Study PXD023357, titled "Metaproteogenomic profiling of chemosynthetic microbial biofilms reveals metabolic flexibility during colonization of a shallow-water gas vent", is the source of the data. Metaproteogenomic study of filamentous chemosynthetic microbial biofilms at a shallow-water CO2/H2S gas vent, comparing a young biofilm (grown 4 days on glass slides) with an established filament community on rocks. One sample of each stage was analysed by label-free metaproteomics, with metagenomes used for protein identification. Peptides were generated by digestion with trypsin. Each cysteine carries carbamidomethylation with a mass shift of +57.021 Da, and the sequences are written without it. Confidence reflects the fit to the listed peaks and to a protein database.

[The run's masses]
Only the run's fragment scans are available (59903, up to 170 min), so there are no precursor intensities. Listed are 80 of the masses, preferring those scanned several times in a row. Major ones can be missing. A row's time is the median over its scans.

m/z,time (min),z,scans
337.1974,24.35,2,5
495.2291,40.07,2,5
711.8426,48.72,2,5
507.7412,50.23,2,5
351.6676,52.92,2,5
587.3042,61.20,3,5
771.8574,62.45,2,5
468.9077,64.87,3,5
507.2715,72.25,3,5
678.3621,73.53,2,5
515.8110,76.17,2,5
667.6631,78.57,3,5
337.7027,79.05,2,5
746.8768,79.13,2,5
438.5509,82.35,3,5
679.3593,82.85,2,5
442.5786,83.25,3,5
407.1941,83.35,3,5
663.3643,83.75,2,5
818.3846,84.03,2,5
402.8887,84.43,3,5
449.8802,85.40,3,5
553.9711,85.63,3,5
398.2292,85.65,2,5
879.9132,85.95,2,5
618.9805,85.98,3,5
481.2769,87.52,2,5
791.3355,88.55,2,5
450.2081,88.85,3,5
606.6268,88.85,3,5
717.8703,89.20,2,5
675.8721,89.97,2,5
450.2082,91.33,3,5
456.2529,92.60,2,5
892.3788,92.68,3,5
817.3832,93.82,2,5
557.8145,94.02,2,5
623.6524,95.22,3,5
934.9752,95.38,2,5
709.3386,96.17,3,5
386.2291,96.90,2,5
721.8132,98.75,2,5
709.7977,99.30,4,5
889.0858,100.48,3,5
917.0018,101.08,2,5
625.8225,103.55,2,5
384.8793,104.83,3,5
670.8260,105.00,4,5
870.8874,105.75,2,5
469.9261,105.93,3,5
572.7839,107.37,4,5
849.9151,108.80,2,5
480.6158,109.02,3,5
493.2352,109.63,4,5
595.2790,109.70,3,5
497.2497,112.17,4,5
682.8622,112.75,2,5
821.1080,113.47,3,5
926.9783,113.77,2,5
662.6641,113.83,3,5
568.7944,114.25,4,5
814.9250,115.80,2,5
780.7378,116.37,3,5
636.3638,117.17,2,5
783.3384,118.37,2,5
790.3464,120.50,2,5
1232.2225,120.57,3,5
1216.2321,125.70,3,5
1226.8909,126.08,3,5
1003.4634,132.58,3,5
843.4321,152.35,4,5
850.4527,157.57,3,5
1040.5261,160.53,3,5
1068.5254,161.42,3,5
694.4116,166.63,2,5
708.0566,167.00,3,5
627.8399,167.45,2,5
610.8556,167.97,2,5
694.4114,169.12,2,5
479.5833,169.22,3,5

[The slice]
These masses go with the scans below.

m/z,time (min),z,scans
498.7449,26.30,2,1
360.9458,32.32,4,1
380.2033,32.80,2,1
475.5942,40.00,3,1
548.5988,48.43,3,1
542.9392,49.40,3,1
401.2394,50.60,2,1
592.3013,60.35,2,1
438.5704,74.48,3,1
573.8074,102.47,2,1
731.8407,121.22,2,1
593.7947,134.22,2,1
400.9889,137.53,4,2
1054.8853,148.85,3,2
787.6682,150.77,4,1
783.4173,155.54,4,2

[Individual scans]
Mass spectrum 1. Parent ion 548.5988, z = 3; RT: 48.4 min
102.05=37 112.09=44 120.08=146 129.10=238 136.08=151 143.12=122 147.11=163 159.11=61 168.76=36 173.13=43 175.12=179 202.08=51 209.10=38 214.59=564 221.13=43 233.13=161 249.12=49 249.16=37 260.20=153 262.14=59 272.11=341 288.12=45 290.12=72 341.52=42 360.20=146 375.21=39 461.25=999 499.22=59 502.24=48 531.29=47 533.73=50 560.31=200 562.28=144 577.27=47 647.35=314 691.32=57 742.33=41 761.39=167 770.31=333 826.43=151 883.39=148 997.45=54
Peptide matches: {"M[Oxidation]IAHN[Deamidated]GEINSVTANR": "85%", "MIAH[Oxidation]N[Deamidated]GEINSVTANR": "5%"}
Same sequence; the site is what is uncertain.
What each peak is under the best match: y1 (175.12); y3 (360.20); y4 (461.25); y5 (560.31); y6 (647.35); y7 (761.39); b7 (770.31); b8 (883.39); b9 (997.45); b9++ (499.22); b6-CH4SO (577.27); b10-H2O++ (533.73); a2 (233.13); int. NS (202.08); int. AH (209.10); Imm-E (102.05); Imm-R-NH3 (112.09)

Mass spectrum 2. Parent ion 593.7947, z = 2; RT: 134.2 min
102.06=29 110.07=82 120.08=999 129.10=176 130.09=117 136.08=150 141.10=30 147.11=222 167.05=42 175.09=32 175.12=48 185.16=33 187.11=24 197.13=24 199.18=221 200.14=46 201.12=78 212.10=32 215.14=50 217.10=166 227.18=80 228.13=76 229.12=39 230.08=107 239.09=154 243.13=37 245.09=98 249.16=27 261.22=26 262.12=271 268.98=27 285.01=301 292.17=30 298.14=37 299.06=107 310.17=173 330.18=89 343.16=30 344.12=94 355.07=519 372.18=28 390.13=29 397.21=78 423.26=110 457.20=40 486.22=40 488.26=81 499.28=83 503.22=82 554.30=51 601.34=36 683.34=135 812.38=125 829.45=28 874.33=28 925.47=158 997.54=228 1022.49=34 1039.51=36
Peptide matches: {"FNLEEMLYK": "99%"}
What each peak is: y1 (147.11); y2 (310.17); y3 (423.26); y4 (554.30); y5 (683.34); y6 (812.38); y7 (925.47); y8 (1039.51); b2 (262.12); y1-H2O (129.10); y1-NH3 (130.09); y2-H2O (292.17); y8-NH3 (1022.49); b2-NH3 (245.09); int. NL-CO (200.14); int. LE-CO (215.14); int. NL (228.13); int. LE (243.13); int. LEE (372.18); int. EEM (390.13); int. NLEE (486.22); int. LEEM (503.22); Imm-E (102.06); Imm-F (120.08); Imm-Y (136.08)

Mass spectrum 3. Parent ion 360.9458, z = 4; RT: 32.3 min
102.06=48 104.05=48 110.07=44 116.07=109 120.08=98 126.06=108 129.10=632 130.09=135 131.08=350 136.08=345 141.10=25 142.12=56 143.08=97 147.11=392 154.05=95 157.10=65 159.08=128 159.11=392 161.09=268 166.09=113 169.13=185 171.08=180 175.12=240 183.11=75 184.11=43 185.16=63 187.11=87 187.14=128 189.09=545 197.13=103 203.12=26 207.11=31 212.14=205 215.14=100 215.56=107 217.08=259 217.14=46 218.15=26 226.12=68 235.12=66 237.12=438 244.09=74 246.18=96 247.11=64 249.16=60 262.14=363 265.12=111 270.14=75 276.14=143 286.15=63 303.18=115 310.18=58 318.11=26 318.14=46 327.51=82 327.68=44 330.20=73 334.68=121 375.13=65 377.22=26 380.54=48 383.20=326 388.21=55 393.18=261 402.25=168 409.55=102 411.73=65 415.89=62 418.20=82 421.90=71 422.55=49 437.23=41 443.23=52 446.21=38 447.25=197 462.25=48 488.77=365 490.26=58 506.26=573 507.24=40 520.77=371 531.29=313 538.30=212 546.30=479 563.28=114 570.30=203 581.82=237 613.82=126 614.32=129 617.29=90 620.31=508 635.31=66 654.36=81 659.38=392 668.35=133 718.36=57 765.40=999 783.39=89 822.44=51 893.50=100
Peptide matches: {"LTSVM[Oxidation]KPHEVQR": "99%"}
What each peak is: y1 (175.12); y2 (303.18); y3 (402.25); y4 (531.29); y5 (668.35); y5++ (334.68); y6 (765.40); y6++ (383.20); y7 (893.50); y7++ (447.25); y8++ (520.77); y9++ (570.30); y9+++ (380.54); y10++ (613.82); y10+++ (409.55); y11+++ (443.23); b2 (215.14); y2-NH3 (286.15); y8-CH4SO++ (488.77); y9-CH4SO++ (538.30); y10-CH4SO++ (581.82); b2-H2O (197.13); a2 (187.14); Imm-E (102.06); Imm-M (104.05); Imm-H (110.07); y10++ iso1 (614.32)

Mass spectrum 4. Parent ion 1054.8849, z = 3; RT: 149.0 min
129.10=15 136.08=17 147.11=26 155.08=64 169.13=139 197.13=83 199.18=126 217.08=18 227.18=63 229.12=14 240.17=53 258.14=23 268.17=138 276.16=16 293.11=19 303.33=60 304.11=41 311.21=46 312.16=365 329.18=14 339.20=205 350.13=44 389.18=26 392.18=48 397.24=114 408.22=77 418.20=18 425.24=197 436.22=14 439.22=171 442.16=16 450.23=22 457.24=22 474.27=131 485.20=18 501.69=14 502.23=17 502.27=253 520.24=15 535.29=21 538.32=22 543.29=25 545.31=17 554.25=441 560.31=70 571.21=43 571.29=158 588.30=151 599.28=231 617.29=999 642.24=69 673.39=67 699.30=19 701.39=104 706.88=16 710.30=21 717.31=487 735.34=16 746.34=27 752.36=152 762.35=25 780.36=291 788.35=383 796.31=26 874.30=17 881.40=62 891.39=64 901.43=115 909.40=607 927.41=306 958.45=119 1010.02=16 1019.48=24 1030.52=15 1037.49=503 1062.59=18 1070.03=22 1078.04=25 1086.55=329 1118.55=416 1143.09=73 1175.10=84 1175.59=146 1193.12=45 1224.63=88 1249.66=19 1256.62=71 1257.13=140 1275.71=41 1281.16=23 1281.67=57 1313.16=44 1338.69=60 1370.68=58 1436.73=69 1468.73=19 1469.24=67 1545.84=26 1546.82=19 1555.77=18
Peptide matches: {"IIPVDIYLPGCAPRPETLQYALM[Oxidation]M[Oxidation]LQK": "35%", "other": "65%"}
What each peak is: y1 (147.11); y4 (535.29); y18++ (1070.03); y19++ (1118.55); y20++ (1175.10); y21++ (1256.62); y22++ (1313.16); y23++ (1370.68); y25++ (1468.73); b2 (227.18); b5 (538.32); y1-H2O (129.10); y2-NH3 (258.14); y19-CH4SO++ (1086.55); y20-CH4SO++ (1143.09); y21-CH4SO++ (1224.63); y22-CH4SO++ (1281.16); y25-CH4SO++ (1436.73); a2 (199.18); Imm-Y (136.08); y20++ iso1 (1175.59); y21++ iso1 (1257.13); y22-CH4SO++ iso1 (1281.67)

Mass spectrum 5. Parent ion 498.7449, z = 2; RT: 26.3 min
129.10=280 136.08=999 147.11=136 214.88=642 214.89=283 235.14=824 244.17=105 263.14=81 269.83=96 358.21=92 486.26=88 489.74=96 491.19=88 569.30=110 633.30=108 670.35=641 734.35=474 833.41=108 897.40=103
Peptide matches: {"VYTM[Oxidation]QNPK": "99%"}
What each peak is: y1 (147.11); y2 (244.17); y3 (358.21); y4 (486.26); y5 (633.30); y6 (734.35); y7 (897.40); b2 (263.14); y1-H2O (129.10); y5-CH4SO (569.30); y6-CH4SO (670.35); y7-CH4SO (833.41); a2 (235.14); prec-H2O++ (489.74); int. TM[Oxidation]QN (491.19); Imm-Y (136.08)

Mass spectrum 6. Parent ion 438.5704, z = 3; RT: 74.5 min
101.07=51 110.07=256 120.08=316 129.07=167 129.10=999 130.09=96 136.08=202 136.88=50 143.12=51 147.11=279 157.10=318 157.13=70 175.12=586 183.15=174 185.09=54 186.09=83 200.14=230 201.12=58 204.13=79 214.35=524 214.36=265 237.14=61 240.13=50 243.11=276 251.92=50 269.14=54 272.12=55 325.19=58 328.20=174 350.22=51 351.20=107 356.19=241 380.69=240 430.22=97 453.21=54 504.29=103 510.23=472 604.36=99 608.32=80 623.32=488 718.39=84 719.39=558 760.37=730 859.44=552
Peptide matches: {"VGANIVHIGYDR": "99%"}
What each peak is: y1 (175.12); y3 (453.21); y4 (510.23); y5 (623.32); y6 (760.37); y6++ (380.69); y7 (859.44); y7++ (430.22); b2 (157.10); a2 (129.10); a3 (200.14); int. GA-CO (101.07); int. GA (129.07); int. AN (186.09); int. VH (237.14); int. GAN (243.11); int. IVH (350.22); int. GANI (356.19); Imm-H (110.07); Imm-Y (136.08)

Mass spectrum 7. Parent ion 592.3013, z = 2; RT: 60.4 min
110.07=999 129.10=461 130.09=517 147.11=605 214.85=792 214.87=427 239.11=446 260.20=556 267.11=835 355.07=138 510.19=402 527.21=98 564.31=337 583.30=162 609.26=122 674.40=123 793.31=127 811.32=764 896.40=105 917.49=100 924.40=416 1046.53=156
Peptide matches: {"HEQDVSDILK": "99%"}
What each peak is: y1 (147.11); y2 (260.20); y6 (674.40); y8 (917.49); y9 (1046.53); b2 (267.11); b4 (510.19); b5 (609.26); b7 (811.32); b8 (924.40); y1-H2O (129.10); y1-NH3 (130.09); b7-H2O (793.31); a2 (239.11); a8 (896.40); prec-H2O++ (583.30); Imm-H (110.07)

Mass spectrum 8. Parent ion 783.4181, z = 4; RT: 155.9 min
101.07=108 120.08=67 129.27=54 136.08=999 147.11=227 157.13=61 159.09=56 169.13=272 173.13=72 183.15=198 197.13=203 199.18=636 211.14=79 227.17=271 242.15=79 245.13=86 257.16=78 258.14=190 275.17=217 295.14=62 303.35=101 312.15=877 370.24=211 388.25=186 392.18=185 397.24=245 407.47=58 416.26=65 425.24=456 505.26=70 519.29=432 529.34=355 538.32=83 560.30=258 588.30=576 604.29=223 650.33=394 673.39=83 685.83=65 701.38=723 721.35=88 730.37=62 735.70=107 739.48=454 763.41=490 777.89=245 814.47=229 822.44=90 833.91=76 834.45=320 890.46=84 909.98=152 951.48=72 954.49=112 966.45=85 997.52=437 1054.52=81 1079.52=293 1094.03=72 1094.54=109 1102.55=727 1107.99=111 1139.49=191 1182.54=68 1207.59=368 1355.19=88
Peptide matches: {"IIPVDIYLPGCAPRPETLQYALMMLQK": "98%"}
What each peak is: y1 (147.11); y2 (275.17); y3 (388.25); y4 (519.29); y5 (650.33); y6 (763.41); y7 (834.45); y8 (997.52); y15++ (909.98); y19++ (1102.55); b2 (227.17); b5 (538.32); b7 (814.47); y2-H2O (257.16); y2-NH3 (258.14); y3-H2O (370.24); y19-NH3++ (1094.03); a2 (199.18); int. PV-CO (169.13); int. IP-CO (183.15); int. PV (197.13); int. IP (211.14); int. LQ (242.15); int. LM (245.13); int. PVD (312.15); int. DIY (392.18); int. IPVD (425.24); int. DIYL (505.26); int. PVDIY (588.30); int. PVDIYL (701.38); Imm-Q (101.07); Imm-Y (136.08); y19-NH3++ iso1 (1094.54)

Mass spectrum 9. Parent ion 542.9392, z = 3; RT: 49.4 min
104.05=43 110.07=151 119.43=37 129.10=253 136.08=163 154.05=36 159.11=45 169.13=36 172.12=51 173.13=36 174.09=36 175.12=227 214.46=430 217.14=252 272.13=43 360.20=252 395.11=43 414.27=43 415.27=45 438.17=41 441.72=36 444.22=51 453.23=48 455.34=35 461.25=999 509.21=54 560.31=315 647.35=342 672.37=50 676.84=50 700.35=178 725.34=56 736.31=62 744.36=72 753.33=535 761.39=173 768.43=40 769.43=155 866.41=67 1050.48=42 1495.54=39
Compared with scan 1, the neutral mass is about 16.98 Da lighter. Recurring here: that scan's y1, y3, y4, y5, y6 and y7. Shifted by that mass: that scan's b7 to 753.33, b8 to 866.41.
Peptide matches: {"MIAHNGEINSVTANR": "99%"}
What each peak is: y1 (175.12); y3 (360.20); y4 (461.25); y5 (560.31); y6 (647.35); y7 (761.39); b4 (453.23); b7 (753.33); b8 (866.41); y2-NH3 (272.13); y4-NH3 (444.22); y7-NH3 (744.36); b7-NH3 (736.31); a2 (217.14); a7 (725.34); int. HNGE (438.17); Imm-M (104.05); Imm-H (110.07)

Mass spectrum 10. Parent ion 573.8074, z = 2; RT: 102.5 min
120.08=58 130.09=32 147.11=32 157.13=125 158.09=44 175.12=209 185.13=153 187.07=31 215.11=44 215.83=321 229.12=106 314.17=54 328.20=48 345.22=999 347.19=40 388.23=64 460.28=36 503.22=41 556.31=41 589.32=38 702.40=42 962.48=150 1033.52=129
Peptide matches: unknown

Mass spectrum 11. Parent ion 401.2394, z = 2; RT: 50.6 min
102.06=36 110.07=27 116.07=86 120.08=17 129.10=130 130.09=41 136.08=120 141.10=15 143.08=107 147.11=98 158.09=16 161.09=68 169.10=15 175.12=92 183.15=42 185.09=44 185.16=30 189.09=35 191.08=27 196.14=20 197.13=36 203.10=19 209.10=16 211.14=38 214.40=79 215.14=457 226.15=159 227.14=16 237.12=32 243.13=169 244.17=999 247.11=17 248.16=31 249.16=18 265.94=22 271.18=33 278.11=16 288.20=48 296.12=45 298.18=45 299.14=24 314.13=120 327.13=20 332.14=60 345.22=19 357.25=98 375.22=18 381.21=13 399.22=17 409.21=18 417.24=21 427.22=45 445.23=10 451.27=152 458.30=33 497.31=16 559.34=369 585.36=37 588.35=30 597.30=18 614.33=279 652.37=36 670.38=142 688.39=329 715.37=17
Peptide matches: {"IETTLPK": "95%"}
What each peak is: y1 (147.11); y2 (244.17); y3 (357.25); y4 (458.30); y5 (559.34); y6 (688.39); b2 (243.13); b4 (445.23); y1-H2O (129.10); y1-NH3 (130.09); y2-H2O (226.15); y2-NH3 (227.14); y6-H2O (670.38); b4-H2O (427.22); a2 (215.14); a4 (417.24); int. LP-CO (183.15); int. TT-H2O (185.09); int. TT (203.10); int. LP (211.14); int. ETT-H2O (314.13); int. ETT (332.14); Imm-E (102.06)

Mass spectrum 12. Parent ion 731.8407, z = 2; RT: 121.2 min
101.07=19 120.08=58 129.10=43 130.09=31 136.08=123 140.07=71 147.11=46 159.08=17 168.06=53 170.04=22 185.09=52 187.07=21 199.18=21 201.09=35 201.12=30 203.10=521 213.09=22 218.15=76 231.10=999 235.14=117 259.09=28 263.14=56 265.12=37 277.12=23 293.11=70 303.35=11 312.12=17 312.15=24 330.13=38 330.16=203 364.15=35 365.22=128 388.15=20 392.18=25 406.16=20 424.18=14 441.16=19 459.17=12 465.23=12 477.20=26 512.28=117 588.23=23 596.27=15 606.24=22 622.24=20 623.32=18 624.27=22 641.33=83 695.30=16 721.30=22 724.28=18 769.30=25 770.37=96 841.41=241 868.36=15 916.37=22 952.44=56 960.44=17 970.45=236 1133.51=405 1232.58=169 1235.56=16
Peptide matches: {"TEVYEAEEFFAK": "99%"}
What each peak is: y1 (147.11); y2 (218.15); y3 (365.22); y4 (512.28); y5 (641.33); y6 (770.37); y7 (841.41); y8 (970.45); y9 (1133.51); y10 (1232.58); b2 (231.10); b3 (330.16); y1-H2O (129.10); y1-NH3 (130.09); y2-NH3 (201.12); y5-H2O (623.32); y8-H2O (952.44); b2-H2O (213.09); b3-H2O (312.15); a2 (203.10); int. EA (201.09); int. VY-CO (235.14); int. EE (259.09); int. VY (263.14); int. YE-CO (265.12); int. EF (277.12); int. YE (293.11); int. EAE-H2O (312.12); int. EAE (330.13); int. YEA (364.15); int. EEF-H2O (388.15); int. EVY (392.18); int. EEF (406.16); int. EFF (424.18); int. EAEE (459.17); int. AEEF (477.20); Imm-F (120.08); Imm-Y (136.08)

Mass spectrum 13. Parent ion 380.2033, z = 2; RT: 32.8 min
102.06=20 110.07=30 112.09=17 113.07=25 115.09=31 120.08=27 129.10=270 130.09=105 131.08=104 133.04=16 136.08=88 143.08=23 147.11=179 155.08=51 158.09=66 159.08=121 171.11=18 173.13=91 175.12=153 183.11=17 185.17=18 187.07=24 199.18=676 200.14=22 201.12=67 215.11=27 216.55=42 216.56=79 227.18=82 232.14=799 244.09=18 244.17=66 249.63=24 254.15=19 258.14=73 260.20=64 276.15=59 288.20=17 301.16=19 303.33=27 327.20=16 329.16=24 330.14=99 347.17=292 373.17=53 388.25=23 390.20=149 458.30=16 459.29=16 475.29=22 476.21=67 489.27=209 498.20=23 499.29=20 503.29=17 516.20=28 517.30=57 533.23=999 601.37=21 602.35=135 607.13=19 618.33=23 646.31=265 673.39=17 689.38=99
Peptide matches: {"IIGEN[Deamidated]GR": "98%"}
What each peak is: y1 (175.12); y2 (232.14); y3 (347.17); y4 (476.21); y5 (533.23); y6 (646.31); b2 (227.18); y1-NH3 (158.09); y2-NH3 (215.11); y3-H2O (329.16); y3-NH3 (330.14); y5-NH3 (516.20); a2 (199.18); int. GE-CO (159.08); int. IG (171.11); int. GE (187.07); Imm-E (102.06); Imm-R-NH3 (112.09)

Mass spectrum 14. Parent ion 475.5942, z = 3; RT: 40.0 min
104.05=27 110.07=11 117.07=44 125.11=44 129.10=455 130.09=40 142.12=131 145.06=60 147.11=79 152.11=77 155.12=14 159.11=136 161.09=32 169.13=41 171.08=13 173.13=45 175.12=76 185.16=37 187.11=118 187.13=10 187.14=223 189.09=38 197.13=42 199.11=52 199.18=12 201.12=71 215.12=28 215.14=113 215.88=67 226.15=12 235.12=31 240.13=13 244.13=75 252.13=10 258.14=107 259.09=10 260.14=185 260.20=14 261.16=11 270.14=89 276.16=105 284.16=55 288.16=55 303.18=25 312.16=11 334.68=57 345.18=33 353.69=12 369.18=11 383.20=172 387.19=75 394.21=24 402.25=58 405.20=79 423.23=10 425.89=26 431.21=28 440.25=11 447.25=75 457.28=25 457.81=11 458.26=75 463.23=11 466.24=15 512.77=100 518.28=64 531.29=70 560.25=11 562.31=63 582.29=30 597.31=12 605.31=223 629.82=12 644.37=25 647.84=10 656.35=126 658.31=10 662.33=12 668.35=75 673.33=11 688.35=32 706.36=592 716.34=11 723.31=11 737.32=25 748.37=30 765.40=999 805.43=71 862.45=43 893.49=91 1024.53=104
Against scan 3, this peptide measures about 15.99 Da lighter. The peaks in common include that scan's y3, y4, y5, y5++, y6, y6++, y7 and y7++. Moved by the same mass, divided by the ion's charge: that scan's y8++ to 512.77, y9++ to 562.31.
Peptide matches: {"LTSVMKPHEVQR": "99%"}
What each peak is: y1 (175.12); y2 (303.18); y3 (402.25); y4 (531.29); y5 (668.35); y5++ (334.68); y6 (765.40); y6++ (383.20); y7 (893.49); y7++ (447.25); y8 (1024.53); y8++ (512.77); y9++ (562.31); y11++ (656.35); b2 (215.14); y6-NH3 (748.37); y11-NH3++ (647.84); b2-H2O (197.13); b3-H2O (284.16); a2 (187.14); int. TSV-H2O (270.14); int. TSV (288.16); int. PHEV (463.23); Imm-M (104.05); Imm-H (110.07)

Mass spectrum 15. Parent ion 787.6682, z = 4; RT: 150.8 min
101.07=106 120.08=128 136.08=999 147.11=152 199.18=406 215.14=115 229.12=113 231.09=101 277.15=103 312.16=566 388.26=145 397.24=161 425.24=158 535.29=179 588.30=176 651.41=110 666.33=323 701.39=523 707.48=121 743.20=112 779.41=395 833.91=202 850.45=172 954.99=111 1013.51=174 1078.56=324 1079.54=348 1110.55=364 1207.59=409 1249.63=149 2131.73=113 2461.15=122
Peptide matches: {"IIPVDIYLPGCAPRPETLQYALMM[Oxidation]LQK isolated at M+1": "90%"}
What each peak is: y1 (147.11); y3 (388.26); y4 (535.29); y5 (666.33); y6 (779.41); y7 (850.45); y8 (1013.51); y19++ (1110.55); b6 (651.41); y19-CH4SO++ (1078.56); a2 (199.18); int. TL (215.14); int. DI (229.12); int. IY (277.15); int. PVD (312.16); int. IPVD (425.24); int. PVDIY (588.30); int. PVDIYL (701.39); Imm-Q (101.07); Imm-Y (136.08)

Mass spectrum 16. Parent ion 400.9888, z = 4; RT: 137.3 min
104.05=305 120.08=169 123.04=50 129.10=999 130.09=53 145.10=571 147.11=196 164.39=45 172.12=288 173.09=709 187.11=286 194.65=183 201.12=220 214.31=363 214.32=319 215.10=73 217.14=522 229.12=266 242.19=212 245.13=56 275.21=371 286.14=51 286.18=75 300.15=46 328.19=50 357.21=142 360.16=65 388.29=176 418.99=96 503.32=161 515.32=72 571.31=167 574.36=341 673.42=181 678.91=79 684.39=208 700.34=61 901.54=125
Peptide matches: {"MIDVLKDIVADIKK": "99%"}
What each peak is: y1 (147.11); y2 (275.21); y3 (388.29); y3++ (194.65); y4 (503.32); y5 (574.36); y6 (673.42); y8 (901.54); y9++ (515.32); y12++ (678.91); b2 (245.13); b3 (360.16); y1-H2O (129.10); y1-NH3 (130.09); a2 (217.14); int. VAD (286.14); int. ADI (300.15); int. IDV (328.19); int. LKD (357.21); Imm-M (104.05)

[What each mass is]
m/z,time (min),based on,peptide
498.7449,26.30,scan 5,VYTM[Oxidation]QNPK
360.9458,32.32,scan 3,LTSVM[Oxidation]KPHEVQR
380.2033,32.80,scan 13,IIGEN[Deamidated]GR
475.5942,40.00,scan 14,LTSVMKPHEVQR
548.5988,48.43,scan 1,M[Oxidation]IAHN[Deamidated]GEINSVTANR (site uncertain)
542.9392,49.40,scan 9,MIAHNGEINSVTANR
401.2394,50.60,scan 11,IETTLPK
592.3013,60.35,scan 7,HEQDVSDILK
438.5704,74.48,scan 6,VGANIVHIGYDR
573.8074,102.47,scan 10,unlabelled
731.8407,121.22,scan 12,TEVYEAEEFFAK
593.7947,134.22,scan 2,FNLEEMLYK
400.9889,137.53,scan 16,MIDVLKDIVADIKK
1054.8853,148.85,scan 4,IIPVDIYLPGCAPRPETLQYALM[Oxidation]M[Oxidation]LQK (only a guess)
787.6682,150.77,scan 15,IIPVDIYLPGCAPRPETLQYALMM[Oxidation]LQK isolated at M+1
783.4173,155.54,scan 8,IIPVDIYLPGCAPRPETLQYALMMLQK